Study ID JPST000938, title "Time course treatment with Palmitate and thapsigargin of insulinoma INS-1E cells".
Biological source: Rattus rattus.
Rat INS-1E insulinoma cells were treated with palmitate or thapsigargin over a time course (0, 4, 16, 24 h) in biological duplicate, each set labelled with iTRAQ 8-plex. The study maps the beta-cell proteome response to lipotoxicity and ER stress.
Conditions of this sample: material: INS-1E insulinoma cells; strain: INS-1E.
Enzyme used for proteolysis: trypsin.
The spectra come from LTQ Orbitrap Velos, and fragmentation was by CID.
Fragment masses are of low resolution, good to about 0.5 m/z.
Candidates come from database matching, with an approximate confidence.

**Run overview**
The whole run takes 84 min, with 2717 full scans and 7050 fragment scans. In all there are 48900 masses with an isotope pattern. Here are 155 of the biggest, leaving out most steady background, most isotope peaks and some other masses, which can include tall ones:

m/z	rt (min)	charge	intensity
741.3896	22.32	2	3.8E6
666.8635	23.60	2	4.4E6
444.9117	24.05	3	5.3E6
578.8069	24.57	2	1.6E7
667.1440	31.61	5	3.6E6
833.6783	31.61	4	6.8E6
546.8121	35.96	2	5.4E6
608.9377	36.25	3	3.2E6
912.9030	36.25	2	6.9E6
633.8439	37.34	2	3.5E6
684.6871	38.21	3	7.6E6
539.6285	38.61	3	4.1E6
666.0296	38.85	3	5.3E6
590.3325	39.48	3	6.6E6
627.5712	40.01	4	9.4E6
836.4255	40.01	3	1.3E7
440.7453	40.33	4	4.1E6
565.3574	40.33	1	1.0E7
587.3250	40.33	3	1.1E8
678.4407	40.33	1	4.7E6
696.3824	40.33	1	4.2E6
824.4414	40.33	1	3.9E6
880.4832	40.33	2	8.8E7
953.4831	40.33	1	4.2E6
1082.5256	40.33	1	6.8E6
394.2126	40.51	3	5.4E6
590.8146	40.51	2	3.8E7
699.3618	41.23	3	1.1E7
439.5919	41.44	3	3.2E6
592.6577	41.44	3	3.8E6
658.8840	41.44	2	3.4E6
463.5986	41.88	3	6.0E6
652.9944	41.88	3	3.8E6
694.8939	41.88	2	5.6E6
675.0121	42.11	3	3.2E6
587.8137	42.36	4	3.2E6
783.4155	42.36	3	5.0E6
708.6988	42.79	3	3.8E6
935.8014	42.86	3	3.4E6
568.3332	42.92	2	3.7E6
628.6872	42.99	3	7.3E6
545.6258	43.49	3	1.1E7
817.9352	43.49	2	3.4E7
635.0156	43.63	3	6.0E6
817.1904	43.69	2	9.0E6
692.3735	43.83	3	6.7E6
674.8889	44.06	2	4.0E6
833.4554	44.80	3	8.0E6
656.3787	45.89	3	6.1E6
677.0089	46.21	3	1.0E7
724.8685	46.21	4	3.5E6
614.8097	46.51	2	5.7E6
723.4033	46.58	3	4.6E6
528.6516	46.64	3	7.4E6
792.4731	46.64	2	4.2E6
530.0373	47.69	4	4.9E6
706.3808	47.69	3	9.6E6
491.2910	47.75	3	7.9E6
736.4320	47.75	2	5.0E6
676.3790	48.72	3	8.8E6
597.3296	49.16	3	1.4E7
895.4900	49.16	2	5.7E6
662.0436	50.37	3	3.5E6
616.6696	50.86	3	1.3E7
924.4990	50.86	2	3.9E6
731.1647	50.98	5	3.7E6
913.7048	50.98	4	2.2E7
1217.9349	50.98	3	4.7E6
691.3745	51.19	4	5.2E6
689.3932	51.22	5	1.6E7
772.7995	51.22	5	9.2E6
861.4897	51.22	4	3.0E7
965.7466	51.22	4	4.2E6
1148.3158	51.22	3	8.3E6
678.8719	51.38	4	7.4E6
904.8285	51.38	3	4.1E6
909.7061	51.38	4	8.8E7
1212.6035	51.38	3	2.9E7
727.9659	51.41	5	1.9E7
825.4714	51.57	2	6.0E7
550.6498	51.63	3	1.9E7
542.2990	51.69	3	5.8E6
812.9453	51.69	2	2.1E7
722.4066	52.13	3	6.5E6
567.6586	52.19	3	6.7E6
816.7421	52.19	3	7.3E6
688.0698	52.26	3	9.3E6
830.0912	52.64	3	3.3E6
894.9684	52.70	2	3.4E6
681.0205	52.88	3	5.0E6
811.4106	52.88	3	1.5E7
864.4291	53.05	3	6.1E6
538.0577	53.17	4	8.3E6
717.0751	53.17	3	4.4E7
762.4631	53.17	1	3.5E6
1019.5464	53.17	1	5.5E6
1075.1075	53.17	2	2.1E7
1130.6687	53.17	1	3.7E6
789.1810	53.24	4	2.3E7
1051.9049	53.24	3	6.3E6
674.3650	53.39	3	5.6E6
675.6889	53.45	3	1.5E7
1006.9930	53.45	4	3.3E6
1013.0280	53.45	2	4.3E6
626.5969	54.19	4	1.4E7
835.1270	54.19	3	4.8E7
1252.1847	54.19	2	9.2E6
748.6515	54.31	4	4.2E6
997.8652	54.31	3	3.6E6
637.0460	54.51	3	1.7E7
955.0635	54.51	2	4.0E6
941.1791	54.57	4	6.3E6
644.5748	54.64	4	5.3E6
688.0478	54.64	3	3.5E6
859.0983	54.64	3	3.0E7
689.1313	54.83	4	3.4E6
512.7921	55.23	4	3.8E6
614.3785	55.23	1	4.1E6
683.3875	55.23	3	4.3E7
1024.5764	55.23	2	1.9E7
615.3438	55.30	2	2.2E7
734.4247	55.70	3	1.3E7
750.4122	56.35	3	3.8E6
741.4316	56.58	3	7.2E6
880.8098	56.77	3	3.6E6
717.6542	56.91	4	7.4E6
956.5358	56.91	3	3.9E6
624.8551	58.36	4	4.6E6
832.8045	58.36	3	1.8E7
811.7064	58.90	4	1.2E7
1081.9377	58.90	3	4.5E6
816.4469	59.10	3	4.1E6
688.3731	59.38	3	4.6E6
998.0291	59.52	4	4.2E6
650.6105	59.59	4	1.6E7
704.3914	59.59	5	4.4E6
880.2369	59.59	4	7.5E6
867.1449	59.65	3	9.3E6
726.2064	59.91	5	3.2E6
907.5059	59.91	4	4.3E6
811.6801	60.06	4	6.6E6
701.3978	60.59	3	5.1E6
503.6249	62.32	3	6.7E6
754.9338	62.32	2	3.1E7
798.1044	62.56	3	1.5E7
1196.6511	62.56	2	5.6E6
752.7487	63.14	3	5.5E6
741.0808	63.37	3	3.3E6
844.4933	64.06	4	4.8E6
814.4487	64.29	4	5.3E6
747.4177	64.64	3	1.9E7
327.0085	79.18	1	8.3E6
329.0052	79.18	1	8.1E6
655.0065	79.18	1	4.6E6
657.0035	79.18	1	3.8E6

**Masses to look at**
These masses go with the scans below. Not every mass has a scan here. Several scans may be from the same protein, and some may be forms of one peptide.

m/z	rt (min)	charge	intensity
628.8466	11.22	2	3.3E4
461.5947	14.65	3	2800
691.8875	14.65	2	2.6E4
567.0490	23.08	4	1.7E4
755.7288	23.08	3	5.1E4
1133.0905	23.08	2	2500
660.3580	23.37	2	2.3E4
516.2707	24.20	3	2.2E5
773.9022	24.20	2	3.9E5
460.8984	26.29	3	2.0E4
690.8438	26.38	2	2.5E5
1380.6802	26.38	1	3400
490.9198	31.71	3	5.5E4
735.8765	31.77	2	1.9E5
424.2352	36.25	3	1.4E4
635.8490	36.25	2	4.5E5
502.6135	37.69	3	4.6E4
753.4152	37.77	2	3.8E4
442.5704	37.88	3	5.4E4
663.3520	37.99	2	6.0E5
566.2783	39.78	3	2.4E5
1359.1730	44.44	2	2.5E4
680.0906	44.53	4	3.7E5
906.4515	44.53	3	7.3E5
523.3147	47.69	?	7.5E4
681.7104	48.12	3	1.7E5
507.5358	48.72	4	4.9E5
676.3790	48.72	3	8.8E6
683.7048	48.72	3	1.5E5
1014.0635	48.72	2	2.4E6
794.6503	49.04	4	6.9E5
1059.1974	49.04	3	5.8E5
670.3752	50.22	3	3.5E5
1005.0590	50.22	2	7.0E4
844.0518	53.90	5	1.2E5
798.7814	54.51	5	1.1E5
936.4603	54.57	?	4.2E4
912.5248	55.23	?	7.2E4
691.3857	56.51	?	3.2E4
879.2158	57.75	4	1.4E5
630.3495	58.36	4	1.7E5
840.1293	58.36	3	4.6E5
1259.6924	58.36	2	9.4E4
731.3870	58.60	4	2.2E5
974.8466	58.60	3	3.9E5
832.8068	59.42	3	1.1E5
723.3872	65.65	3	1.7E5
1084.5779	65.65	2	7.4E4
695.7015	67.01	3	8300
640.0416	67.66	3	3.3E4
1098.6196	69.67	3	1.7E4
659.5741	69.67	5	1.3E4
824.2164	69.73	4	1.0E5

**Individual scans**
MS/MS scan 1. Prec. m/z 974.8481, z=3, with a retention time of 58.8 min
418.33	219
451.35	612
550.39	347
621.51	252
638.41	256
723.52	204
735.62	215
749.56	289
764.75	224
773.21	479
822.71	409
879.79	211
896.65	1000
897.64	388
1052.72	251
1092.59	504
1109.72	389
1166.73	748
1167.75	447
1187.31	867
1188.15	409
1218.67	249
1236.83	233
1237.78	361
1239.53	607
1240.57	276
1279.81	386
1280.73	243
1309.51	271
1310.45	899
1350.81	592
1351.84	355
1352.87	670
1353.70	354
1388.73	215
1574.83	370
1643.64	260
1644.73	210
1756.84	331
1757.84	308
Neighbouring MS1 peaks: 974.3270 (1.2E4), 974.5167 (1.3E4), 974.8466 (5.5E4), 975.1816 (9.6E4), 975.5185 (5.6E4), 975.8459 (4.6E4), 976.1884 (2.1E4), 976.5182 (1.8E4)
Sequence: [iTRAQ8plex]-IVDDC[Carbamidomethyl]GGAFTM[Oxidation]GVIGGGVFQAVK[iTRAQ8plex] [0.99]
Identified fragments:
- 418.33: b1
- 451.35: y1
- 550.39: y2
- 621.51: y3
- 735.62: b11-H2O²⁺
- 749.56: y4
- 773.21: b12²⁺
- 822.71: b13²⁺
- 896.65: y5
- 897.64: y5 13C
- 1052.72: y7
- 1092.59: b8
- 1109.72: y8
- 1166.73: y9
- 1167.75: y9 13C
- 1187.31: b21²⁺
- 1236.83: b22²⁺
- 1239.53: b9
- 1240.57: b9 13C
- 1279.81: y10
- 1280.73: y10 13C
- 1756.84: b14
- 1757.84: b14 13C

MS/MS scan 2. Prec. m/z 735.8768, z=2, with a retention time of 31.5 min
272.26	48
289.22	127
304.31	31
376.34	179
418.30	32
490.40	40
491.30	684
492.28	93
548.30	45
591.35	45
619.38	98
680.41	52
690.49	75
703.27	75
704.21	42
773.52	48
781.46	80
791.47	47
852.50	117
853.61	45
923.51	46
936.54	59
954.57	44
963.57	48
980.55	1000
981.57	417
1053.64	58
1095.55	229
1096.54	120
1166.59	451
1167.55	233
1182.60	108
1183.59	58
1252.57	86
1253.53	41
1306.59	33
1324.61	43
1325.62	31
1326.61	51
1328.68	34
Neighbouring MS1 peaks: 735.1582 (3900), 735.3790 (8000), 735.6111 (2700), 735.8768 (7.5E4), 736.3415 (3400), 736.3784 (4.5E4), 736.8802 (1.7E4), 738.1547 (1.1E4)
Sequence: [iTRAQ8plex]-ADGAATYVENR [0.99]
Identified fragments:
- 272.26: y2-NH3
- 289.22: y2
- 376.34: b1
- 418.30: y3
- 491.30: b2
- 492.28: b2 13C
- 591.35: a4
- 619.38: b4
- 680.41: y5
- 690.49: b5
- 773.52: b6-H2O
- 781.46: y6
- 791.47: b6
- 852.50: y7
- 853.61: y7 13C
- 923.51: y8
- 936.54: b7-H2O
- 954.57: b7
- 963.57: y9-NH3
- 980.55: y9
- 981.57: y9 13C
- 1053.64: b8
- 1095.55: y10
- 1096.54: y10 13C
- 1182.60: b9
- 1183.59: b9 13C

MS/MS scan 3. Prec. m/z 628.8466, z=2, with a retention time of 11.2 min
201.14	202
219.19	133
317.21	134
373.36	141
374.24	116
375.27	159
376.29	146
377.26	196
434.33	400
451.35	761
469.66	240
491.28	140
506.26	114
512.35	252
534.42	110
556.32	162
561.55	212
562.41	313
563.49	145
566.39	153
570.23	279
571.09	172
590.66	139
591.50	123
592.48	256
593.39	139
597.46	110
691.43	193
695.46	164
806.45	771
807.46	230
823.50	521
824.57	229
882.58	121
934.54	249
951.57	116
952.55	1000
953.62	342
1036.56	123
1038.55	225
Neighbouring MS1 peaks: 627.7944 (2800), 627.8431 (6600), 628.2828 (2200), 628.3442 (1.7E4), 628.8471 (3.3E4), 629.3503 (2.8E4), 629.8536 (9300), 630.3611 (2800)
Sequence: [iTRAQ8plex]-AGLM[Oxidation]LTMSL [0.25]; or something unlisted [0.75]
Identified fragments:
- 201.14: y2-H2O
- 219.19: y2
- 451.35: y4
- 806.45: b5
- 807.46: b5 13C
- 1038.55: b7

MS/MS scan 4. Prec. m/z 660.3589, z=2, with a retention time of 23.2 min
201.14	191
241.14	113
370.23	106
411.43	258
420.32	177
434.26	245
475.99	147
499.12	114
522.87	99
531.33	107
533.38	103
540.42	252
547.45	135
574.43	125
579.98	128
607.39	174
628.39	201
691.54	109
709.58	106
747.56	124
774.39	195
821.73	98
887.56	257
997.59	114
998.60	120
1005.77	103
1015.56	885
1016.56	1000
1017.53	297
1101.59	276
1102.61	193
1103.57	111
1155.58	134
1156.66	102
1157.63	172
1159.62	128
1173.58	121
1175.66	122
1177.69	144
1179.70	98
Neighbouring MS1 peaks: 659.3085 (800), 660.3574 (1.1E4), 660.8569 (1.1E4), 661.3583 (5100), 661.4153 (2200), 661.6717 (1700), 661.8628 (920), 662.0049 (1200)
Sequence: not identified

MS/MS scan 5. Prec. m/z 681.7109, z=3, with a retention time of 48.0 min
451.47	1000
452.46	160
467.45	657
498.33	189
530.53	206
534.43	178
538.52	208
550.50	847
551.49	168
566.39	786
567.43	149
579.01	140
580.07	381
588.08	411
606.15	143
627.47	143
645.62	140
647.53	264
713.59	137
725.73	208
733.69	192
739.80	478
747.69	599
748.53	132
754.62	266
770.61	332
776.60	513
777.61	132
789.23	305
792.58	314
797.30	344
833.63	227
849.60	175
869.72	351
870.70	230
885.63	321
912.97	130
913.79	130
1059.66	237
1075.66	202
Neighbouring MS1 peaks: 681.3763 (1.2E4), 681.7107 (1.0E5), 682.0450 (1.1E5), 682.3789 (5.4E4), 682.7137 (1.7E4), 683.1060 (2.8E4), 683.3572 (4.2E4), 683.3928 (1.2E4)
Sequence: [iTRAQ8plex]-TGALEGP[Oxidation]EVDGFVK[iTRAQ8plex] [0.65]; or something unlisted [0.35]
Identified fragments:
- 451.47: y1
- 452.46: y1 13C
- 534.43: b3
- 538.52: b8²⁺
- 550.50: y2
- 551.49: y2 13C
- 579.01: b9-H2O²⁺
- 588.08: b9²⁺
- 606.15: y8²⁺
- 645.62: b10²⁺
- 647.53: b4
- 747.69: b12²⁺
- 754.62: y4
- 776.60: b5
- 777.61: b5 13C
- 797.30: b13²⁺
- 833.63: b6
- 869.72: y5
- 870.70: y5 13C
- 1075.66: b8

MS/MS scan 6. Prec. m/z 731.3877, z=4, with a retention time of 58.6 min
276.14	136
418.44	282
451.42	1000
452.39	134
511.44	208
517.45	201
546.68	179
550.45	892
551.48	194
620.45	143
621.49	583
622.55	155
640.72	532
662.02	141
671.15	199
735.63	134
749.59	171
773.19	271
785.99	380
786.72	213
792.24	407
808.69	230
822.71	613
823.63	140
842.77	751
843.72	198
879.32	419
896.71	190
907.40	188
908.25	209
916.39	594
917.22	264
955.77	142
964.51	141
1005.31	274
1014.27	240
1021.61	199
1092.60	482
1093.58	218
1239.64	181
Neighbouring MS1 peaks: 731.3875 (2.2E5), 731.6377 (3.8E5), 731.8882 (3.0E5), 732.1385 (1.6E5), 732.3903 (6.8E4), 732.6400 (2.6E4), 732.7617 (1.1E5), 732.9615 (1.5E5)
The same neutral mass as scan 1, at another charge and at about the same time. Recurring here: that scan's b9, b12²⁺, b13²⁺, y1, y2, y3, y4 and y5.
Sequence: [iTRAQ8plex]-IVDDC[Carbamidomethyl]GGAFTM[Oxidation]GVIGGGVFQAVK[iTRAQ8plex] [0.99]
Identified fragments:
- 418.44: b1
- 451.42: y1
- 452.39: y1 13C
- 511.44: b7²⁺
- 517.45: b2
- 550.45: y2
- 551.48: y2 13C
- 620.45: b9²⁺
- 621.49: y3
- 622.55: y3 13C
- 640.72: y10²⁺
- 671.15: b10²⁺
- 735.63: b11-H2O²⁺
- 749.59: y4
- 773.19: b12²⁺
- 792.24: y13²⁺
- 822.71: b13²⁺
- 842.77: y14²⁺
- 879.32: b14²⁺
- 896.71: y5
- 916.39: y15²⁺
- 955.77: b17-H2O²⁺
- 964.51: b6
- 1005.31: b18-H2O²⁺
- 1014.27: b18²⁺
- 1021.61: b7
- 1092.60: b8
- 1093.58: b8 13C
- 1239.64: b9

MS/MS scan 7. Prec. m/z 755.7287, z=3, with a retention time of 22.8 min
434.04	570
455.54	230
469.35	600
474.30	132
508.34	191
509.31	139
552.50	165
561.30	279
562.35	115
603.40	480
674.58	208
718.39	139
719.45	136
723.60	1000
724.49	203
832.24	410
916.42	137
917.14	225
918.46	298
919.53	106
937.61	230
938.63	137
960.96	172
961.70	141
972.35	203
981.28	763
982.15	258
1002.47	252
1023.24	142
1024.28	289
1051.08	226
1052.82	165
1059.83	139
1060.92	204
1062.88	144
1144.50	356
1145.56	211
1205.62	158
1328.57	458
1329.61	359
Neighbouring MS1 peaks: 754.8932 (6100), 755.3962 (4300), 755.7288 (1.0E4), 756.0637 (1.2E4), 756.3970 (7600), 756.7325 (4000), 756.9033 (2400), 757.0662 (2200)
Sequence: [iTRAQ8plex]-EK[iTRAQ8plex]APSPEAEDEEVAR [0.99]
Identified fragments:
- 434.04: b2²⁺
- 469.35: b3²⁺
- 474.30: y4
- 561.30: b5²⁺
- 603.40: y5
- 674.58: b7²⁺
- 718.39: y6
- 832.24: b10²⁺
- 916.42: y14²⁺
- 918.46: y8
- 919.53: y8 13C
- 937.61: b3
- 938.63: b3 13C
- 960.96: b12²⁺
- 1144.50: y10
- 1145.56: y10 13C
- 1328.57: y12
- 1329.61: y12 13C

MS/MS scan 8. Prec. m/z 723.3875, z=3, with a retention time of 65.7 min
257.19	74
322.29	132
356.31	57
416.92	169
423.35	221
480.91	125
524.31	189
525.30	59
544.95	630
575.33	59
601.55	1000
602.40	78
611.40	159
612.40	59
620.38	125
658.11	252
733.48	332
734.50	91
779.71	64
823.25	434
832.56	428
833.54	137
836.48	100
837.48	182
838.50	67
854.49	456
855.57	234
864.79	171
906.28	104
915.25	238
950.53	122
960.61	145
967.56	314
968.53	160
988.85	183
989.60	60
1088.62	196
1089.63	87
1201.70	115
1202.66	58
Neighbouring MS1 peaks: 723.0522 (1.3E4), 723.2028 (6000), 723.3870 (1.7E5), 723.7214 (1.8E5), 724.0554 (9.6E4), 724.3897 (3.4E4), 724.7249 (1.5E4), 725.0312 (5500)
Sequence: [iTRAQ8plex]-GEEIVQQLIENSTTFR [0.99]
Identified fragments:
- 322.29: y2
- 416.92: b5²⁺
- 423.35: y3
- 480.91: b6²⁺
- 524.31: y4
- 525.30: y4 13C
- 544.95: b7²⁺
- 601.55: b8²⁺
- 611.40: y5
- 612.40: y5 13C
- 620.38: b3
- 658.11: b9²⁺
- 733.48: b4
- 734.50: b4 13C
- 779.71: b11²⁺
- 823.25: b12²⁺
- 832.56: b5
- 833.54: b5 13C
- 836.48: y7-H2O
- 837.48: y7-NH3
- 838.50: y7-NH3 13C
- 854.49: y7
- 855.57: y7 13C
- 864.79: b13-H2O²⁺
- 915.25: b14-H2O²⁺
- 950.53: y8-NH3
- 960.61: b6
- 967.56: y8
- 968.53: y8 13C
- 988.85: b15-H2O²⁺
- 1088.62: b7
- 1089.63: b7 13C
- 1201.70: b8
- 1202.66: b8 13C

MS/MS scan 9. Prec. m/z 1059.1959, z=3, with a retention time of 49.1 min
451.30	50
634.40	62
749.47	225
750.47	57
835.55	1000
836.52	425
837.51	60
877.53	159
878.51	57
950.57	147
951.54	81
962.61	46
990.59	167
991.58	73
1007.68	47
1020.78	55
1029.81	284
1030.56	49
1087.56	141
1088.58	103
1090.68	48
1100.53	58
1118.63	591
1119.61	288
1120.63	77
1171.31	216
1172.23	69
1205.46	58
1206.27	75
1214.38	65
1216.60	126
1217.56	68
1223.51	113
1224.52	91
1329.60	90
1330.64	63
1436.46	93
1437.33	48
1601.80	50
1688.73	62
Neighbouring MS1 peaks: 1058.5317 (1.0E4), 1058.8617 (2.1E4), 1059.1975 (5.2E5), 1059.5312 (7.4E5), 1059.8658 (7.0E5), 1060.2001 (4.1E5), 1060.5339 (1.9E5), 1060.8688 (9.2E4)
Sequence: [iTRAQ8plex]-SIEDQLQPNSASGSGALEHDPSSIYLR [0.99]
Identified fragments:
- 451.30: y3
- 749.47: b4
- 750.47: b4 13C
- 835.55: y7
- 836.52: y7 13C
- 877.53: b5
- 878.51: b5 13C
- 950.57: y8
- 951.54: y8 13C
- 962.61: a6
- 990.59: b6
- 991.58: b6 13C
- 1029.81: y20²⁺
- 1087.56: y9
- 1088.58: y9 13C
- 1090.68: a7
- 1100.53: b7-H2O
- 1118.63: b7
- 1119.61: b7 13C
- 1171.31: b20²⁺
- 1214.38: y23²⁺
- 1216.60: y10
- 1217.56: y10 13C
- 1329.60: y11 or b9
- 1436.46: b25-NH3²⁺
- 1601.80: y15
- 1688.73: y16

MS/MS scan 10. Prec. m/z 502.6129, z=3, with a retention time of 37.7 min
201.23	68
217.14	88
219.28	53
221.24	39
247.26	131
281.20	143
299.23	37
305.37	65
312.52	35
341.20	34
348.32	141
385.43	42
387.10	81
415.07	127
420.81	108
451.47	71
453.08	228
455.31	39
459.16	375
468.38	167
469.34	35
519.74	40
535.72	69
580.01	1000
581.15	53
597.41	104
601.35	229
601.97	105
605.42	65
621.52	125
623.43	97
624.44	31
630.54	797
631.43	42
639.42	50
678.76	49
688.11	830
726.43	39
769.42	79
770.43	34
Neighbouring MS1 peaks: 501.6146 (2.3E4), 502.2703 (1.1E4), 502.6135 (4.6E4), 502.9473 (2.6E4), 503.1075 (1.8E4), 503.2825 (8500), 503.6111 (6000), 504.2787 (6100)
Sequence: [iTRAQ8plex]-YEEK[iTRAQ8plex]TDL [0.99]
Identified fragments:
- 247.26: y2
- 348.32: y3
- 455.31: y5²⁺
- 468.38: b1
- 469.34: b1 13C
- 580.01: b4²⁺
- 597.41: b2
- 621.52: b5-H2O²⁺
- 630.54: b5²⁺
- 688.11: b6²⁺
- 726.43: b3

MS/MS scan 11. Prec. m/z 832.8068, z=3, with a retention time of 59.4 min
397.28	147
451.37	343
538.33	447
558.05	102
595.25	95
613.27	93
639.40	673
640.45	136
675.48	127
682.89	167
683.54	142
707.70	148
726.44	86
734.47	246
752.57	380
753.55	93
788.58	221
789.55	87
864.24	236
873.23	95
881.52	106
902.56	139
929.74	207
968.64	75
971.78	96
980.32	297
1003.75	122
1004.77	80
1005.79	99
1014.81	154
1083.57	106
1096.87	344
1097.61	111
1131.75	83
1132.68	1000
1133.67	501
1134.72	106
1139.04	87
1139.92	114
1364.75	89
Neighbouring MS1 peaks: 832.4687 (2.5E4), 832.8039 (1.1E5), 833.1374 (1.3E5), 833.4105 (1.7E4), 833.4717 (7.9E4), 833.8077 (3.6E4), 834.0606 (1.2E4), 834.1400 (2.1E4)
Sequence: [iTRAQ8plex]-LASVLNTEPALDSELTSK[iTRAQ8plex] [0.99]
Identified fragments:
- 451.37: y1
- 538.33: y2
- 639.40: y3
- 640.45: y3 13C
- 675.48: b4
- 682.89: y10²⁺
- 707.70: b11²⁺
- 734.47: y4-H2O
- 752.57: y4
- 753.55: y4 13C
- 788.58: b5
- 789.55: b5 13C
- 864.24: b14-H2O²⁺
- 873.23: b14²⁺
- 881.52: y5
- 902.56: b6
- 929.74: b15²⁺
- 968.64: y6
- 980.32: b16²⁺
- 1003.75: b7
- 1014.81: b17-H2O²⁺
- 1083.57: y7
- 1132.68: b8
- 1133.67: b8 13C
- 1364.75: y10

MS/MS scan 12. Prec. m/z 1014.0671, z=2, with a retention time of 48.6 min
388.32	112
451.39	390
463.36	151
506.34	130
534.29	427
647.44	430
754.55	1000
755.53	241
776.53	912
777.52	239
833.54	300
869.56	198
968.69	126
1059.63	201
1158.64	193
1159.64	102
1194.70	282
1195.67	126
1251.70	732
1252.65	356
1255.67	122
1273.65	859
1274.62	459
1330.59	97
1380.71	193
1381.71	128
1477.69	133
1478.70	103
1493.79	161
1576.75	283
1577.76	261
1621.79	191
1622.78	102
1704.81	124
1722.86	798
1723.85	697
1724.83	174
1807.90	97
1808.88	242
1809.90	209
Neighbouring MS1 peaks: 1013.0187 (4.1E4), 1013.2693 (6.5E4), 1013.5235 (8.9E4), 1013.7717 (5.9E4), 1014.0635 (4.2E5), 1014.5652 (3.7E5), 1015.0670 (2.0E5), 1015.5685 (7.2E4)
Sequence: [iTRAQ8plex]-TGALEGPEVDGFVK[iTRAQ8plex] [0.99]
Identified fragments:
- 451.39: y1
- 463.36: b2
- 506.34: a3
- 534.29: b3
- 647.44: b4
- 754.55: y4
- 755.53: y4 13C
- 776.53: b5
- 777.52: b5 13C
- 833.54: b6
- 869.56: y5
- 968.69: y6
- 1059.63: b8
- 1158.64: b9
- 1159.64: b9 13C
- 1194.70: y8
- 1195.67: y8 13C
- 1251.70: y9
- 1252.65: y9 13C
- 1255.67: b10-H2O
- 1273.65: b10
- 1274.62: b10 13C
- 1330.59: b11
- 1380.71: y10
- 1381.71: y10 13C
- 1477.69: b12
- 1478.70: b12 13C
- 1493.79: y11
- 1576.75: b13
- 1577.76: b13 13C
- 1621.79: y13
- 1622.78: y13 13C

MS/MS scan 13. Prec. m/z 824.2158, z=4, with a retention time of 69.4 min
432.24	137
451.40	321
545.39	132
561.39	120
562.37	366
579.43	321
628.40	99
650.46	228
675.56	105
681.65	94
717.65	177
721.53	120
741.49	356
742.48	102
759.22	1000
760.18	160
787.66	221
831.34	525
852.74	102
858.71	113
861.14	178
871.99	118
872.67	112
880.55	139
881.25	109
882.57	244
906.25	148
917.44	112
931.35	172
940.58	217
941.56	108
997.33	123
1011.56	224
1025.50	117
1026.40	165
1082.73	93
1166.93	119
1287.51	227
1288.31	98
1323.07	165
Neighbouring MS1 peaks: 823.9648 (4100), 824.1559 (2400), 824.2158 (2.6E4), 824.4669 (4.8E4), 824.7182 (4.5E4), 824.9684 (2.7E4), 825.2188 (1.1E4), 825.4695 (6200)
Sequence: [Acetyl]-M[Oxidation]ELITILEK[iTRAQ8plex]TVSPDRLELEAAQK[iTRAQ8plex] [0.99]
Identified fragments:
- 432.24: b3
- 451.40: y1
- 545.39: b4
- 561.39: y2-H2O
- 562.37: y2-NH3
- 579.43: y2
- 628.40: b5-H2O
- 650.46: y3
- 681.65: y9²⁺
- 717.65: b9²⁺
- 721.53: y4
- 741.49: b6-H2O
- 742.48: b6-H2O 13C
- 787.66: y11²⁺
- 831.34: y12²⁺
- 858.71: b19³⁺
- 861.14: b12²⁺
- 872.67: b7
- 880.55: y13²⁺
- 917.44: y19³⁺
- 931.35: y14²⁺
- 1287.51: b19²⁺
- 1323.07: b20²⁺

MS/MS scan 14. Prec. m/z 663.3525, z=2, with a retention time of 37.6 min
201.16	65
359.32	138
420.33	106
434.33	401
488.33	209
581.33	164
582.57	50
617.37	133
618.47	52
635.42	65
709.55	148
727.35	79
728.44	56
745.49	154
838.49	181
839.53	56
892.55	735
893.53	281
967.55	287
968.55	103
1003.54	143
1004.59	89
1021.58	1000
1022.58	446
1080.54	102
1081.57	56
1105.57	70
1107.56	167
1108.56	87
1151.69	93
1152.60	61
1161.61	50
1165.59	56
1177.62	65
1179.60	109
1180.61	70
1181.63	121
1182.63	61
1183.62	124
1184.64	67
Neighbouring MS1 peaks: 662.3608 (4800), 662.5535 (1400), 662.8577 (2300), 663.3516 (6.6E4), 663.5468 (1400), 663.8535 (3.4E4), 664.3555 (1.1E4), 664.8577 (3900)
Sequence: [iTRAQ8plex]-EFQEEIAR [0.99]
Identified fragments:
- 359.32: y3
- 434.33: b1
- 488.33: y4
- 581.33: b2
- 617.37: y5
- 618.47: y5 13C
- 709.55: b3
- 727.35: y6-H2O
- 745.49: y6
- 838.49: b4
- 839.53: b4 13C
- 892.55: y7
- 893.53: y7 13C
- 967.55: b5
- 968.55: b5 13C
- 1080.54: b6
- 1081.57: b6 13C
- 1151.69: b7
- 1152.60: b7 13C

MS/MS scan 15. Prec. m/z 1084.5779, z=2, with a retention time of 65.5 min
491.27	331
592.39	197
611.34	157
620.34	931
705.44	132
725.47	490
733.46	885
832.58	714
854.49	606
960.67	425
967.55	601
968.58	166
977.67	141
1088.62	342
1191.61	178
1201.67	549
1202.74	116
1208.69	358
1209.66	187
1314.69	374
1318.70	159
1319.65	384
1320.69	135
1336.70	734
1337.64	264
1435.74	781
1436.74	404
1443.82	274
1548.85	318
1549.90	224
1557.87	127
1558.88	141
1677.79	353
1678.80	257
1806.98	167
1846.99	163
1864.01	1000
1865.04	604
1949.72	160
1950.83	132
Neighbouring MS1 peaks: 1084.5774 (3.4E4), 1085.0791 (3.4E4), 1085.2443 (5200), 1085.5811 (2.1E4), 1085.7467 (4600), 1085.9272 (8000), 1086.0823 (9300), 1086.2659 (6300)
Same neutral mass as scan 8, at another charge and at about the same time. Recurring here: scan 8's b4, b5, b6, b7, b8, y5, y7 and y8.
Sequence: [iTRAQ8plex]-GEEIVQQLIENSTTFR [0.99]
Identified fragments:
- 491.27: b2
- 592.39: a3
- 611.34: y5
- 620.34: b3
- 705.44: a4
- 725.47: y6
- 733.46: b4
- 832.58: b5
- 854.49: y7
- 960.67: b6
- 967.55: y8
- 968.58: y8 13C
- 1088.62: b7
- 1191.61: y10-NH3
- 1201.67: b8
- 1202.74: b8 13C
- 1208.69: y10
- 1209.66: y10 13C
- 1314.69: b9
- 1318.70: y11-H2O
- 1319.65: y11-NH3
- 1320.69: y11-NH3 13C
- 1336.70: y11
- 1337.64: y11 13C
- 1435.74: y12
- 1436.74: y12 13C
- 1443.82: b10
- 1548.85: y13
- 1549.90: y13 13C
- 1557.87: b11
- 1558.88: b11 13C
- 1677.79: y14
- 1678.80: y14 13C
- 1806.98: y15
- 1846.99: b14

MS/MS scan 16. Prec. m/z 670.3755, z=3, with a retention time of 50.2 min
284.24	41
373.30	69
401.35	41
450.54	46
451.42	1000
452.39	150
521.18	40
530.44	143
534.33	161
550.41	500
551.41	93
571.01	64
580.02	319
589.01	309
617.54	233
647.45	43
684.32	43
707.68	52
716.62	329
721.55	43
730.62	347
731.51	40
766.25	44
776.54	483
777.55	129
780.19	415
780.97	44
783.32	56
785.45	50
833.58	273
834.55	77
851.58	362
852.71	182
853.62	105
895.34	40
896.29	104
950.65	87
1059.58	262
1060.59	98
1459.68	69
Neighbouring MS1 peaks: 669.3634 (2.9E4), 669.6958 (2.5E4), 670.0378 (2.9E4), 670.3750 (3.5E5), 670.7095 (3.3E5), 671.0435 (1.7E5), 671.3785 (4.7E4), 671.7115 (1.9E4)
Compared with scan 12, the neutral mass is about 18.01 Da lighter. The peaks in common include scan 12's b3, b4, b5, b6, b8 and y1. Shifted by that mass: scan 12's b12 to 1459.68, y5 to 851.58, y6 to 950.65.
Sequence: [iTRAQ8plex]-TGALEGPEVD[Dehydrated]GFVK[iTRAQ8plex] [0.85]; or something unlisted [0.15]
Identified fragments:
- 451.42: y1
- 452.39: y1 13C
- 530.44: b8²⁺
- 534.33: b3
- 550.41: y2
- 551.41: y2 13C
- 571.01: b9-H2O²⁺
- 580.02: b9²⁺
- 589.01: y8²⁺
- 617.54: y9²⁺
- 647.45: b4
- 721.55: b12-H2O²⁺
- 730.62: b12²⁺
- 776.54: b5
- 777.55: b5 13C
- 780.19: b13²⁺
- 833.58: b6
- 851.58: y5
- 852.71: y5 13C
- 950.65: y6
- 1059.58: b8
- 1060.59: b8 13C
- 1459.68: b12

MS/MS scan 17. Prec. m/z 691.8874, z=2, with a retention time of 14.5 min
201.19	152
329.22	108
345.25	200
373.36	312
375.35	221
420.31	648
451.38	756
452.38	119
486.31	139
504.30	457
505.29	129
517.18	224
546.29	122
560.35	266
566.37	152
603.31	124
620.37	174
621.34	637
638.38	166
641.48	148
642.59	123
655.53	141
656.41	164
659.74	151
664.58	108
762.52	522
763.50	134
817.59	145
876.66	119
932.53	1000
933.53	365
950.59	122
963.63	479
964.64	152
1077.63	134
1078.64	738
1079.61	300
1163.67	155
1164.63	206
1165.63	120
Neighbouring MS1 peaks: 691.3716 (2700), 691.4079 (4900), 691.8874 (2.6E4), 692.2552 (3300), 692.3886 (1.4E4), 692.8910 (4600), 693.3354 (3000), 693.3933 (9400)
Sequence: [iTRAQ8plex]-DSNPVDK[iTRAQ8plex] [0.99]
Identified fragments:
- 420.31: b1
- 451.38: y1
- 452.38: y1 13C
- 566.37: y2
- 603.31: b3-H2O
- 621.34: b3
- 762.52: y4
- 763.50: y4 13C
- 817.59: b5
- 876.66: y5
- 932.53: b6
- 933.53: b6 13C
- 963.63: y6
- 964.64: y6 13C

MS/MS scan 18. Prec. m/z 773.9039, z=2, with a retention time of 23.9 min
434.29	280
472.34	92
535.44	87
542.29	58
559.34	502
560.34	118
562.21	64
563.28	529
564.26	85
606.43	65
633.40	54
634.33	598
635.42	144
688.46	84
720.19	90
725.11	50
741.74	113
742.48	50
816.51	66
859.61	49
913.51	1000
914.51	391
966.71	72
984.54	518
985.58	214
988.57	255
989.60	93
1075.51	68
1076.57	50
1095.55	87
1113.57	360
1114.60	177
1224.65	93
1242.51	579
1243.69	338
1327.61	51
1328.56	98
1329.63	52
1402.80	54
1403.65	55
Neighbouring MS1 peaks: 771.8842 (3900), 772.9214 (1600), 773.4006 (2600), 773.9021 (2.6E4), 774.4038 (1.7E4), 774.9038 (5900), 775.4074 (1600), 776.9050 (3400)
Sequence: [iTRAQ8plex]-EEAPGAESPSLR [0.99]
Identified fragments:
- 434.29: b1
- 472.34: y4
- 535.44: a2
- 542.29: y5-NH3
- 559.34: y5
- 560.34: y5 13C
- 563.28: b2
- 564.26: b2 13C
- 606.43: a3
- 634.33: b3
- 635.42: b3 13C
- 688.46: y6
- 742.48: y7-NH3
- 816.51: y8
- 859.61: b6
- 913.51: y9
- 914.51: y9 13C
- 984.54: y10
- 985.58: y10 13C
- 988.57: b7
- 989.60: b7 13C
- 1075.51: b8
- 1076.57: b8 13C
- 1095.55: y11-H2O
- 1113.57: y11
- 1114.60: y11 13C

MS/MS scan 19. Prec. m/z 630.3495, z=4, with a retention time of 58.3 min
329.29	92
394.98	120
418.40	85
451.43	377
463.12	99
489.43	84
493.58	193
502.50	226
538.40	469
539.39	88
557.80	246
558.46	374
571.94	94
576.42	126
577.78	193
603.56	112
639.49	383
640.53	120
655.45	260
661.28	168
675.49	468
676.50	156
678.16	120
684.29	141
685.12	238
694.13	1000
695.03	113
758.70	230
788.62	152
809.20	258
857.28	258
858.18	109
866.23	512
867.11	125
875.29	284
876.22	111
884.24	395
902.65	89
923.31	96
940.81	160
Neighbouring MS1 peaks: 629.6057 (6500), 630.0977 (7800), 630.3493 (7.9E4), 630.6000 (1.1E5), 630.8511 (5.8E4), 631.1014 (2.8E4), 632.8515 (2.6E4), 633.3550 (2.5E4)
Compared with scan 11, this peptide measures about 21.97 Da heavier. Shared peaks include that scan's b4, b5, b6, y1, y2 and y3. Moved by the same mass, divided by the ion's charge: scan 11's b14²⁺ to 884.24, b15²⁺ to 940.81, y10²⁺ to 694.13.
Sequence: [iTRAQ8plex]-LASVLNTEPALDSELTSK[iTRAQ8plex] and a sodium ion in place of a proton (+21.982 Da), position not fixed by the fragments [0.90]
Identified fragments:
- 418.40: b1
- 451.43: y1
- 489.43: b2
- 538.40: y2
- 539.39: y2 13C
- 558.46: b3-H2O
- 576.42: b3
- 639.49: y3
- 640.53: y3 13C
- 675.49: b4
- 676.50: b4 13C
- 685.12: y10-H2O²⁺
- 694.13: y10²⁺
- 758.70: y11²⁺
- 788.62: b5
- 809.20: y12²⁺
- 866.23: y13²⁺
- 884.24: b14²⁺
- 902.65: b6
- 940.81: b15²⁺

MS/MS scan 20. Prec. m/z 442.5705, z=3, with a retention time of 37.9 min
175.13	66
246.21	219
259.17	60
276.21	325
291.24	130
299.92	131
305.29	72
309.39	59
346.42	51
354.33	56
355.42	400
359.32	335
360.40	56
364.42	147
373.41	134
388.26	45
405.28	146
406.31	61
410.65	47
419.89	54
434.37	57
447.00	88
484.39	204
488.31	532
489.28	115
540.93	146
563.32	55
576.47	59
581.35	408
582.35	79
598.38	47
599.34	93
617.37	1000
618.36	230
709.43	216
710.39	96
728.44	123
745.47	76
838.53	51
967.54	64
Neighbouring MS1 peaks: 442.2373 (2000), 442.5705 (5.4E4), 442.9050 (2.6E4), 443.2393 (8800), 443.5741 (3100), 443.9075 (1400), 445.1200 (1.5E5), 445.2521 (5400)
The same neutral mass as scan 14, at another charge and at about the same time. Shared peaks include scan 14's b2, b3, b4, b5, y3, y4, y5 and y6.
Sequence: [iTRAQ8plex]-EFQEEIAR [0.99]
Identified fragments:
- 175.13: y1
- 246.21: y2
- 291.24: b2²⁺
- 309.39: y5²⁺
- 355.42: b3²⁺
- 359.32: y3
- 360.40: y3 13C
- 364.42: y6-H2O²⁺
- 373.41: y6²⁺
- 419.89: b4²⁺
- 434.37: b1
- 447.00: y7²⁺
- 484.39: b5²⁺
- 488.31: y4
- 489.28: y4 13C
- 540.93: b6²⁺
- 563.32: b2-H2O
- 576.47: b7²⁺
- 581.35: b2
- 582.35: b2 13C
- 599.34: y5-H2O
- 617.37: y5
- 618.36: y5 13C
- 709.43: b3
- 710.39: b3 13C
- 728.44: y6-NH3
- 745.47: y6
- 838.53: b4
- 967.54: b5

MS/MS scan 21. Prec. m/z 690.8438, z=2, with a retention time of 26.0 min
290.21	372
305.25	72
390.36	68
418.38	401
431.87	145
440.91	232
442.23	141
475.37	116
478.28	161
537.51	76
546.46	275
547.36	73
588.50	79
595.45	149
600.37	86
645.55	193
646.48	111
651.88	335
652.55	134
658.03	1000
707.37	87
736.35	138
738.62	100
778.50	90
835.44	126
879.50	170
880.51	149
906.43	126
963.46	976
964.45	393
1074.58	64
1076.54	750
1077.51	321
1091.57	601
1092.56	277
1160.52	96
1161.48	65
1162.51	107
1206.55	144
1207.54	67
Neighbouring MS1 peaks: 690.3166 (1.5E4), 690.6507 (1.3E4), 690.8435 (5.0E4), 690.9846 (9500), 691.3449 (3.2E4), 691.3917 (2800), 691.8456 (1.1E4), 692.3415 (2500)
Sequence: [iTRAQ8plex]-IGAVNC[Carbamidomethyl]GDDR [0.99]
Identified fragments:
- 290.21: y2
- 390.36: a1
- 418.38: b1
- 475.37: b2
- 546.46: b3
- 547.36: b3 13C
- 645.55: b4
- 736.35: y6
- 835.44: y7
- 906.43: y8
- 963.46: y9
- 964.45: y9 13C
- 1074.58: b8-NH3
- 1091.57: b8
- 1092.56: b8 13C
- 1206.55: b9
- 1207.54: b9 13C

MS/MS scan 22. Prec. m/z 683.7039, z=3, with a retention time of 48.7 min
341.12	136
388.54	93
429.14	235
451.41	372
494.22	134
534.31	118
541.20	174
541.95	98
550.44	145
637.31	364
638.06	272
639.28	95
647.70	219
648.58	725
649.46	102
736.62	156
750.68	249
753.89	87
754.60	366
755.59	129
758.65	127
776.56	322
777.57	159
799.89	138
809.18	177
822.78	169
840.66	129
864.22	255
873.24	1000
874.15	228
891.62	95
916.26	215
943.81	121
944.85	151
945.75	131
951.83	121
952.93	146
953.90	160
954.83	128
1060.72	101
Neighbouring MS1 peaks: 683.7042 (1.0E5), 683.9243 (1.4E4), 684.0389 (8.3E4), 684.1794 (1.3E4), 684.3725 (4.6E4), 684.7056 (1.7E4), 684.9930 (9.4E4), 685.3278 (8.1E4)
Sequence: [iTRAQ8plex]-MM[Oxidation]LGAEGGEGFVVK[iTRAQ8plex] [0.75]; or [iTRAQ8plex]-M[Oxidation]MLGAEGGEGFVVK[iTRAQ8plex] [0.15]
Localization is not certain.
Identified fragments, taking the likeliest candidate:
- 451.41: y1
- 534.31: b8²⁺
- 550.44: y2
- 648.58: y10²⁺
- 750.68: b12²⁺
- 799.89: b13²⁺

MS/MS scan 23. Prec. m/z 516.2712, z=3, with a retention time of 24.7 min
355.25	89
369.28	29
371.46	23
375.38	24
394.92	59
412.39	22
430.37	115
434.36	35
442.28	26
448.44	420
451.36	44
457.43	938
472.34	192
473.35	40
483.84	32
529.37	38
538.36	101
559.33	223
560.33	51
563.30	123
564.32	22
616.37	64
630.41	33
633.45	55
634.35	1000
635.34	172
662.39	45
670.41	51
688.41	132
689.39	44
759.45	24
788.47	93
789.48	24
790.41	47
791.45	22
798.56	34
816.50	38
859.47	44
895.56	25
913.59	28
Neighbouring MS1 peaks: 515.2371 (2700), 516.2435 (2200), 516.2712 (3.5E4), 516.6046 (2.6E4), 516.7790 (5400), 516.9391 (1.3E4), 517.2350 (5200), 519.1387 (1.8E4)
The same neutral mass as scan 18, at another charge. Recurring here: scan 18's b2, b3, b6, y4, y5, y6, y8 and y9.
Sequence: [iTRAQ8plex]-EEAPGAESPSLR [0.99]
Identified fragments:
- 375.38: y3
- 430.37: b6²⁺
- 434.36: b1
- 448.44: y9-H2O²⁺
- 457.43: y9²⁺
- 472.34: y4
- 473.35: y4 13C
- 538.36: b8²⁺
- 559.33: y5
- 560.33: y5 13C
- 563.30: b2
- 564.32: b2 13C
- 616.37: b3-H2O
- 630.41: b10²⁺
- 634.35: b3
- 635.34: b3 13C
- 670.41: y6-H2O
- 688.41: y6
- 689.39: y6 13C
- 759.45: y7
- 788.47: b5
- 789.48: b5 13C
- 816.50: y8
- 859.47: b6
- 913.59: y9

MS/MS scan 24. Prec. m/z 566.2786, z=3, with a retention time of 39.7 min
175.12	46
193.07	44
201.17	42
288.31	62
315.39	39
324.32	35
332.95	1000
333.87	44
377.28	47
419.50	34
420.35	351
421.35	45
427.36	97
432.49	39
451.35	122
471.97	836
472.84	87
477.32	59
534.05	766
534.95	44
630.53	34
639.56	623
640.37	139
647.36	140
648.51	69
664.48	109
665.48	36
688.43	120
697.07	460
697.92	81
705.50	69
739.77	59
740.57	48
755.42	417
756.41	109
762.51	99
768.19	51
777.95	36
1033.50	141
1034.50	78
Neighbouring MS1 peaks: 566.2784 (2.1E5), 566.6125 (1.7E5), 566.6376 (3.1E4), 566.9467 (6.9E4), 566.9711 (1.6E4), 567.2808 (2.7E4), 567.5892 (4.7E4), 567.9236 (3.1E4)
Sequence: [iTRAQ8plex]-DGYDYDGYRLR [0.99]
Identified fragments:
- 175.12: y1
- 288.31: y2
- 332.95: y5²⁺
- 420.35: b1
- 421.35: b1 13C
- 427.36: y3-NH3
- 471.97: y7²⁺
- 477.32: b2
- 630.53: y10-H2O²⁺
- 639.56: y10²⁺
- 647.36: y5-NH3
- 648.51: y5-NH3 13C
- 664.48: y5
- 665.48: y5 13C
- 705.50: b9²⁺
- 755.42: b4
- 756.41: b4 13C
- 1033.50: b6
- 1034.50: b6 13C

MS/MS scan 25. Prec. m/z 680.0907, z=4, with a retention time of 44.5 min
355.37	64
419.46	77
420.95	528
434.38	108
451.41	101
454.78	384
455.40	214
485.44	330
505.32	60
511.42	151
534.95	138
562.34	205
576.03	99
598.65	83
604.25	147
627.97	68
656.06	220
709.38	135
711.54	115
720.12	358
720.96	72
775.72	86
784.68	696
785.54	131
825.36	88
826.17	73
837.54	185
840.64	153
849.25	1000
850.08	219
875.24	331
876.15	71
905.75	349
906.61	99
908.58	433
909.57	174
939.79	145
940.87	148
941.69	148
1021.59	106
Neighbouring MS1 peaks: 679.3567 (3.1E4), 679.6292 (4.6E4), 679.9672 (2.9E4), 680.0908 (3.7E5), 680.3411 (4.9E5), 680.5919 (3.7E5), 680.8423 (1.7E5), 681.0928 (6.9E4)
Sequence: [iTRAQ8plex]-EAGFQALEEQNQVEPREPEGR [0.99]
Identified fragments:
- 355.37: b4²⁺
- 419.46: b5²⁺
- 420.95: y7²⁺
- 434.38: b1
- 485.44: y8²⁺
- 505.32: b2
- 534.95: y9²⁺
- 562.34: b3
- 604.25: y15³⁺
- 627.97: y16³⁺
- 656.06: y11²⁺
- 709.38: b4
- 720.12: y12²⁺
- 784.68: y13²⁺
- 825.36: b12²⁺
- 837.54: b5
- 840.64: y7
- 849.25: y14²⁺
- 875.24: b13²⁺
- 905.75: y15²⁺
- 908.58: b6
- 909.57: b6 13C
- 939.79: b14²⁺
- 940.87: y16²⁺
- 1021.59: b7

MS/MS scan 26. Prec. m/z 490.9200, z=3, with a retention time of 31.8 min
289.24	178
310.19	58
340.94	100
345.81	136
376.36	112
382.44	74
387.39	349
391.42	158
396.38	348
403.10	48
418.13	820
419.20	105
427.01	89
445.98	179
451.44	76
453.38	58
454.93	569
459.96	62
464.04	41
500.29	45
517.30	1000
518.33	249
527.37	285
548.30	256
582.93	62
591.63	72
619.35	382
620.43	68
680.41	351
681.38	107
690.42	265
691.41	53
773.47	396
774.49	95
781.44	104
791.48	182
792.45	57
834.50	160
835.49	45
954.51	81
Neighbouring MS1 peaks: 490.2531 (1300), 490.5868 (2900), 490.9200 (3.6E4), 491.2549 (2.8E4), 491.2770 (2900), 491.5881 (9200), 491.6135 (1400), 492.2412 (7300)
The same neutral mass as scan 2, in a different charge state and at about the same time. Shared peaks include scan 2's b4, b5, b6, b7, y2, y3, y5 and y6.
Sequence: [iTRAQ8plex]-ADGAATYVENR [0.99]
Identified fragments:
- 289.24: y2
- 310.19: b4²⁺
- 340.94: y5²⁺
- 345.81: b5²⁺
- 376.36: b1
- 382.44: y6-H2O²⁺
- 387.39: b6-H2O²⁺
- 391.42: y6²⁺
- 396.38: b6²⁺
- 418.13: y3
- 419.20: y3 13C
- 427.01: y7²⁺
- 453.38: y8-H2O²⁺
- 500.29: y4-NH3
- 517.30: y4
- 518.33: y4 13C
- 527.37: b8²⁺
- 548.30: b3 or y10²⁺
- 582.93: b9-H2O²⁺
- 619.35: b4
- 620.43: b4 13C
- 680.41: y5
- 681.38: y5 13C
- 690.42: b5
- 691.41: b5 13C
- 773.47: b6-H2O
- 774.49: b6-H2O 13C
- 781.44: y6
- 791.48: b6
- 792.45: b6 13C
- 834.50: y7-H2O
- 954.51: b7

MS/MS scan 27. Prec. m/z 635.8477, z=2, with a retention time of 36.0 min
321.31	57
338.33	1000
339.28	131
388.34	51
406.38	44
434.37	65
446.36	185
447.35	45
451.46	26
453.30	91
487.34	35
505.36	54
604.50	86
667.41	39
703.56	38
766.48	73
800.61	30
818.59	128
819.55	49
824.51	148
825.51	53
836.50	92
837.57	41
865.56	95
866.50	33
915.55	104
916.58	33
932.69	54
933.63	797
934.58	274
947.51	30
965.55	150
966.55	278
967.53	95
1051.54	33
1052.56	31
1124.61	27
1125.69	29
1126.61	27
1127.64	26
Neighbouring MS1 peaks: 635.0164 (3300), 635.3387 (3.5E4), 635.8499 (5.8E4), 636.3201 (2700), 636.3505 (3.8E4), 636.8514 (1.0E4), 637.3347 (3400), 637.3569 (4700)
Sequence: [iTRAQ8plex]-TVVVDDYR [0.99]
Identified fragments:
- 321.31: y2-NH3
- 338.33: y2
- 406.38: b1
- 453.30: y3
- 487.34: b2-H2O
- 505.36: b2
- 604.50: b3
- 667.41: y5
- 703.56: b4
- 766.48: y6
- 800.61: b5-H2O
- 818.59: b5
- 819.55: b5 13C
- 865.56: y7
- 866.50: y7 13C
- 915.55: b6-H2O
- 916.58: b6-H2O 13C
- 933.63: b6
- 934.58: b6 13C

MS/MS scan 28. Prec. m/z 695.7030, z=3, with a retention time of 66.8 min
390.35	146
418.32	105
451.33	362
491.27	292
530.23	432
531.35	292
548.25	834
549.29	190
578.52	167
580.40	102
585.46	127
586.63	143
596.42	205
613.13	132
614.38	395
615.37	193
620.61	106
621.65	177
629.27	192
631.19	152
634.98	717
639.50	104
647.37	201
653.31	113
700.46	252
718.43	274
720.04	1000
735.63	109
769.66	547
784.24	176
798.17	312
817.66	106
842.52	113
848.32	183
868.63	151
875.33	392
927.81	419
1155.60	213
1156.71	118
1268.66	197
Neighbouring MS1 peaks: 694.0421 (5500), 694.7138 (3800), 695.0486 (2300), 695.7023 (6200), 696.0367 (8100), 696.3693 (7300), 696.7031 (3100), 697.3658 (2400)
Sequence: [iTRAQ8plex]-LLSC[Carbamidomethyl]FDDLVAVGTASGR [0.99]
Identified fragments:
- 390.35: a1 or y4
- 418.32: b1
- 491.27: y5
- 530.23: y6-H2O
- 548.25: y6
- 549.29: y6 13C
- 578.52: b7²⁺
- 629.27: y7-H2O
- 634.98: b8²⁺
- 647.37: y7
- 718.43: y8
- 720.04: b10²⁺
- 769.66: b11²⁺
- 798.17: b12²⁺
- 848.32: b13²⁺
- 927.81: b15²⁺
- 1155.60: b7
- 1156.71: b7 13C
- 1268.66: b8

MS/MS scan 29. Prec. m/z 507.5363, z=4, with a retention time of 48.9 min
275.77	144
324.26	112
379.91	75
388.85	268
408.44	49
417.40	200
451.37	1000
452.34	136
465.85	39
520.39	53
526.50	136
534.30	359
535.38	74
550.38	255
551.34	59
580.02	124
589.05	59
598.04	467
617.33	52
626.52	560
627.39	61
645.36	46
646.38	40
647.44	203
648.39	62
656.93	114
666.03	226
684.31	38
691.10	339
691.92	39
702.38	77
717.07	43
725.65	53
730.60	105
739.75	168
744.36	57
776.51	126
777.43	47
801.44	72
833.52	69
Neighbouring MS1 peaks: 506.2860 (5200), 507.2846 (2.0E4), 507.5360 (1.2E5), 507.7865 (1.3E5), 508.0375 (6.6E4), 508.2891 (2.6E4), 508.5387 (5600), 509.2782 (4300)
The same neutral mass as scan 12, at another charge and at about the same time. Recurring here: scan 12's b3, b4, b5, b6 and y1.
Sequence: [iTRAQ8plex]-TGALEGPEVDGFVK[iTRAQ8plex] [0.90]
Identified fragments:
- 275.77: y2²⁺
- 324.26: b4²⁺
- 388.85: b5²⁺
- 417.40: b6²⁺
- 451.37: y1
- 452.34: y1 13C
- 465.85: b7²⁺
- 534.30: b3
- 535.38: b3 13C
- 550.38: y2
- 551.34: y2 13C
- 580.02: b9²⁺
- 598.04: y8²⁺
- 626.52: y9²⁺
- 647.44: b4
- 648.39: b4 13C
- 656.93: b11-H2O²⁺
- 666.03: b11²⁺
- 691.10: y10²⁺
- 730.60: b12-H2O²⁺
- 739.75: b12²⁺
- 776.51: b5
- 777.43: b5 13C
- 833.52: b6

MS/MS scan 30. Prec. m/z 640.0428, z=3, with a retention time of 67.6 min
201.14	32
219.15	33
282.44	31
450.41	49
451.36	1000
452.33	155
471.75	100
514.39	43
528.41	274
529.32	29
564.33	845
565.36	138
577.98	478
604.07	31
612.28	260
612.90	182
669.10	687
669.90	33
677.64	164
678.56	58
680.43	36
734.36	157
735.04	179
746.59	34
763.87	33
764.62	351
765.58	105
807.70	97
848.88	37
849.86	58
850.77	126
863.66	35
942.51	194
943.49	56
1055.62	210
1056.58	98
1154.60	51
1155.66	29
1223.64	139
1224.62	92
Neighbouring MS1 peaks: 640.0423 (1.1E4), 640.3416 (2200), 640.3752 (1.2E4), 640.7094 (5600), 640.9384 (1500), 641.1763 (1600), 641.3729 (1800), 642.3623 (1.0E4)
Sequence: [iTRAQ8plex]-FDIDM[Oxidation]LVSLLK[iTRAQ8plex] [0.98]
Identified fragments:
- 451.36: y1
- 471.75: b5²⁺
- 528.41: b6²⁺
- 564.33: y2
- 565.36: y2 13C
- 577.98: b7²⁺
- 612.28: b8-H2O²⁺
- 669.10: b9-H2O²⁺
- 677.64: y3
- 678.56: y3 13C
- 680.43: b3
- 734.36: b10²⁺ or y10²⁺
- 746.59: y4-H2O
- 764.62: y4
- 765.58: y4 13C
- 863.66: y5
- 942.51: b5
- 943.49: b5 13C
- 1055.62: b6
- 1056.58: b6 13C
- 1154.60: b7
- 1155.66: b7 13C
- 1223.64: b8-H2O
- 1224.62: b8-H2O 13C

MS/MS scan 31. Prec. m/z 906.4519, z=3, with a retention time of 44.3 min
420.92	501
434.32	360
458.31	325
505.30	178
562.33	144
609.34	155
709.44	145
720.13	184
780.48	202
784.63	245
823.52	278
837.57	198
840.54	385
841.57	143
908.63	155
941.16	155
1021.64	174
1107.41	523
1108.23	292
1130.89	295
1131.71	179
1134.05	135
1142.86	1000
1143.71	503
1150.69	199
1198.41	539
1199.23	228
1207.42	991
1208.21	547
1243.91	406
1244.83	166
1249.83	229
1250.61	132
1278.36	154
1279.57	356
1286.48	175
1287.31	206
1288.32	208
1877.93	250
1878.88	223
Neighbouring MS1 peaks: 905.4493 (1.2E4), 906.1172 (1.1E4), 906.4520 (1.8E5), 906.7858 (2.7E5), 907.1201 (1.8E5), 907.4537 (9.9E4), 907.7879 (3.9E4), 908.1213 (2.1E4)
The same neutral mass as scan 25, at another charge and at about the same time. The peaks in common include scan 25's b5, b6, b7, y7, y7²⁺, y12²⁺, y13²⁺ and y16²⁺.
Sequence: [iTRAQ8plex]-EAGFQALEEQNQVEPREPEGR [0.99]
Identified fragments:
- 420.92: y7²⁺
- 434.32: b1
- 458.31: y4
- 505.30: b2
- 562.33: b3
- 709.44: b4
- 720.13: y12²⁺
- 784.63: y13²⁺
- 823.52: y7-NH3
- 837.57: b5
- 840.54: y7
- 841.57: y7 13C
- 908.63: b6
- 941.16: y16²⁺
- 1021.64: b7
- 1107.41: y19²⁺
- 1130.89: b17²⁺
- 1142.86: y20²⁺
- 1150.69: b8
- 1243.91: b19²⁺
- 1279.57: b9
- 1877.93: b14
- 1878.88: b14 13C

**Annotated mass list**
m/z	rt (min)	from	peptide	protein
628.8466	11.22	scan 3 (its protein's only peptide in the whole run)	[iTRAQ8plex]-AGLM[Oxidation]LTMSL (only a guess)	RCG20904, isoform CRA_c (A6JDJ2), if the peptide is right (rests on one peptide)
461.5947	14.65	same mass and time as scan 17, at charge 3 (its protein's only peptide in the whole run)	[iTRAQ8plex]-DSNPVDK[iTRAQ8plex]	Dock7 (rests on one peptide)
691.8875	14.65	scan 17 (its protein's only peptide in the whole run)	[iTRAQ8plex]-DSNPVDK[iTRAQ8plex]	Dock7 (rests on one peptide)
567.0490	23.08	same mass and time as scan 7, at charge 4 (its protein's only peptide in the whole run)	[iTRAQ8plex]-EK[iTRAQ8plex]APSPEAEDEEVAR	Rdh13 (rests on one peptide)
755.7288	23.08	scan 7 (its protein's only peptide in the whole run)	[iTRAQ8plex]-EK[iTRAQ8plex]APSPEAEDEEVAR	Rdh13 (rests on one peptide)
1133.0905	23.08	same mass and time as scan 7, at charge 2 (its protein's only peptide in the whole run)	[iTRAQ8plex]-EK[iTRAQ8plex]APSPEAEDEEVAR	Rdh13 (rests on one peptide)
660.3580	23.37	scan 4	unknown	-
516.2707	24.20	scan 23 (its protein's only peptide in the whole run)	[iTRAQ8plex]-EEAPGAESPSLR	Tmub1 (rests on one peptide)
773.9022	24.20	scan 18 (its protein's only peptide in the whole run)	[iTRAQ8plex]-EEAPGAESPSLR	Tmub1 (rests on one peptide)
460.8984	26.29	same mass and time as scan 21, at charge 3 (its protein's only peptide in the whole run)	[iTRAQ8plex]-IGAVNC[Carbamidomethyl]GDDR	Dnajc10 (rests on one peptide)
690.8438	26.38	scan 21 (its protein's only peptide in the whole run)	[iTRAQ8plex]-IGAVNC[Carbamidomethyl]GDDR	Dnajc10 (rests on one peptide)
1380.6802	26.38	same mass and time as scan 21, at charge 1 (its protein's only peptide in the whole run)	[iTRAQ8plex]-IGAVNC[Carbamidomethyl]GDDR	Dnajc10 (rests on one peptide)
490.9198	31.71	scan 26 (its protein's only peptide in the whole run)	[iTRAQ8plex]-ADGAATYVENR	Sphk2 (rests on one peptide)
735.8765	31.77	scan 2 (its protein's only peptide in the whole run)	[iTRAQ8plex]-ADGAATYVENR	Sphk2 (rests on one peptide)
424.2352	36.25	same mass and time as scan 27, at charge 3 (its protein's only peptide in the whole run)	[iTRAQ8plex]-TVVVDDYR	Wdr55 (rests on one peptide)
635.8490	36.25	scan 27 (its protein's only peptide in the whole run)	[iTRAQ8plex]-TVVVDDYR	Wdr55 (rests on one peptide)
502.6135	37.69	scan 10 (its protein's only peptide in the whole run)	[iTRAQ8plex]-YEEK[iTRAQ8plex]TDL	Pla2g12a (rests on one peptide)
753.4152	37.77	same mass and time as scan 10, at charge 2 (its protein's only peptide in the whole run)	[iTRAQ8plex]-YEEK[iTRAQ8plex]TDL	Pla2g12a (rests on one peptide)
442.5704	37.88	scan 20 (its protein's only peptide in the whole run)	[iTRAQ8plex]-EFQEEIAR	Kif3b (rests on one peptide)
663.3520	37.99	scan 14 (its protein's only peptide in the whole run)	[iTRAQ8plex]-EFQEEIAR	Kif3b (rests on one peptide)
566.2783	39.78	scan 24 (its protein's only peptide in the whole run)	[iTRAQ8plex]-DGYDYDGYRLR	Srsf1 (rests on one peptide)
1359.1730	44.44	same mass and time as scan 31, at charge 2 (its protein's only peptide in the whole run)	[iTRAQ8plex]-EAGFQALEEQNQVEPREPEGR	Golim4 (rests on one peptide)
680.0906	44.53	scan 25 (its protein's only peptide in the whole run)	[iTRAQ8plex]-EAGFQALEEQNQVEPREPEGR	Golim4 (rests on one peptide)
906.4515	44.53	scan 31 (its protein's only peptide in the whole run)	[iTRAQ8plex]-EAGFQALEEQNQVEPREPEGR	Golim4 (rests on one peptide)
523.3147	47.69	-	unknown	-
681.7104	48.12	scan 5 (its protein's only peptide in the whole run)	[iTRAQ8plex]-TGALEGP[Oxidation]EVDGFVK[iTRAQ8plex] (uncertain)	Scgn, if the peptide is right (rests on one peptide)
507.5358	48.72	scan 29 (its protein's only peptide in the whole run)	[iTRAQ8plex]-TGALEGPEVDGFVK[iTRAQ8plex]	Scgn (rests on one peptide)
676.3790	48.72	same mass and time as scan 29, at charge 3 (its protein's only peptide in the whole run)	[iTRAQ8plex]-TGALEGPEVDGFVK[iTRAQ8plex]	Scgn (rests on one peptide)
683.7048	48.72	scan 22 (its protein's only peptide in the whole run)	[iTRAQ8plex]-MM[Oxidation]LGAEGGEGFVVK[iTRAQ8plex] (site uncertain)	Hnrnph1 (rests on one peptide)
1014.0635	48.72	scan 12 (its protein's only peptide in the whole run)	[iTRAQ8plex]-TGALEGPEVDGFVK[iTRAQ8plex]	Scgn (rests on one peptide)
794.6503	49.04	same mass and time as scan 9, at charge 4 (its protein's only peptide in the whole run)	[iTRAQ8plex]-SIEDQLQPNSASGSGALEHDPSSIYLR	Heatr5b (rests on one peptide)
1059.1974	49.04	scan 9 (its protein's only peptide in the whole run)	[iTRAQ8plex]-SIEDQLQPNSASGSGALEHDPSSIYLR	Heatr5b (rests on one peptide)
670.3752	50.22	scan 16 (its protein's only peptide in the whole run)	[iTRAQ8plex]-TGALEGPEVD[Dehydrated]GFVK[iTRAQ8plex]	Scgn (rests on one peptide)
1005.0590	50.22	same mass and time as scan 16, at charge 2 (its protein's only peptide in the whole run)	[iTRAQ8plex]-TGALEGPEVD[Dehydrated]GFVK[iTRAQ8plex]	Scgn (rests on one peptide)
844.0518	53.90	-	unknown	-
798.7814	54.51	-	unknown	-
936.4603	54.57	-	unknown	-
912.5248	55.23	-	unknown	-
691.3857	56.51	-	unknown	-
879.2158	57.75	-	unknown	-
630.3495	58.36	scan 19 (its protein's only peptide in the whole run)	[iTRAQ8plex]-LASVLNTEPALDSELTSK[iTRAQ8plex] with a sodium ion in place of a proton (+21.982 Da); the site is not settled	Dpp3 (rests on one peptide)
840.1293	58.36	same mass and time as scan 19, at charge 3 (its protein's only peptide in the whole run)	[iTRAQ8plex]-LASVLNTEPALDSELTSK[iTRAQ8plex] with a sodium ion in place of a proton (+21.982 Da) (unlocalised)	Dpp3 (rests on one peptide)
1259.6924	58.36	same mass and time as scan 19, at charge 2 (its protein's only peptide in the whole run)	[iTRAQ8plex]-LASVLNTEPALDSELTSK[iTRAQ8plex] plus a sodium ion in place of a proton (+21.982 Da), site not determined	Dpp3 (rests on one peptide)
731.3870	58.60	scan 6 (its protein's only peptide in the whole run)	[iTRAQ8plex]-IVDDC[Carbamidomethyl]GGAFTM[Oxidation]GVIGGGVFQAVK[iTRAQ8plex]	Timm17b (rests on one peptide)
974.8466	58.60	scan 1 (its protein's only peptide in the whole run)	[iTRAQ8plex]-IVDDC[Carbamidomethyl]GGAFTM[Oxidation]GVIGGGVFQAVK[iTRAQ8plex]	Timm17b (rests on one peptide)
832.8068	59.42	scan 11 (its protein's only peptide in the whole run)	[iTRAQ8plex]-LASVLNTEPALDSELTSK[iTRAQ8plex]	Dpp3 (rests on one peptide)
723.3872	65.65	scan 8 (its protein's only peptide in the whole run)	[iTRAQ8plex]-GEEIVQQLIENSTTFR	Trmt6 (rests on one peptide)
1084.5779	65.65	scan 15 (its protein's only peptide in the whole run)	[iTRAQ8plex]-GEEIVQQLIENSTTFR	Trmt6 (rests on one peptide)
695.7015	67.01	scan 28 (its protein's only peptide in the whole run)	[iTRAQ8plex]-LLSC[Carbamidomethyl]FDDLVAVGTASGR	Tecpr2 (rests on one peptide)
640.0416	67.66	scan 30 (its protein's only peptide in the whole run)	[iTRAQ8plex]-FDIDM[Oxidation]LVSLLK[iTRAQ8plex]	Malsu1 (rests on one peptide)
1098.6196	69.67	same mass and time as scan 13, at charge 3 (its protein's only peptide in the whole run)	[Acetyl]-M[Oxidation]ELITILEK[iTRAQ8plex]TVSPDRLELEAAQK[iTRAQ8plex]	Kpnb1 (rests on one peptide)
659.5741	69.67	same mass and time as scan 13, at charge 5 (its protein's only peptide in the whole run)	[Acetyl]-M[Oxidation]ELITILEK[iTRAQ8plex]TVSPDRLELEAAQK[iTRAQ8plex]	Kpnb1 (rests on one peptide)
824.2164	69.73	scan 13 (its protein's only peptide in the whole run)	[Acetyl]-M[Oxidation]ELITILEK[iTRAQ8plex]TVSPDRLELEAAQK[iTRAQ8plex]	Kpnb1 (rests on one peptide)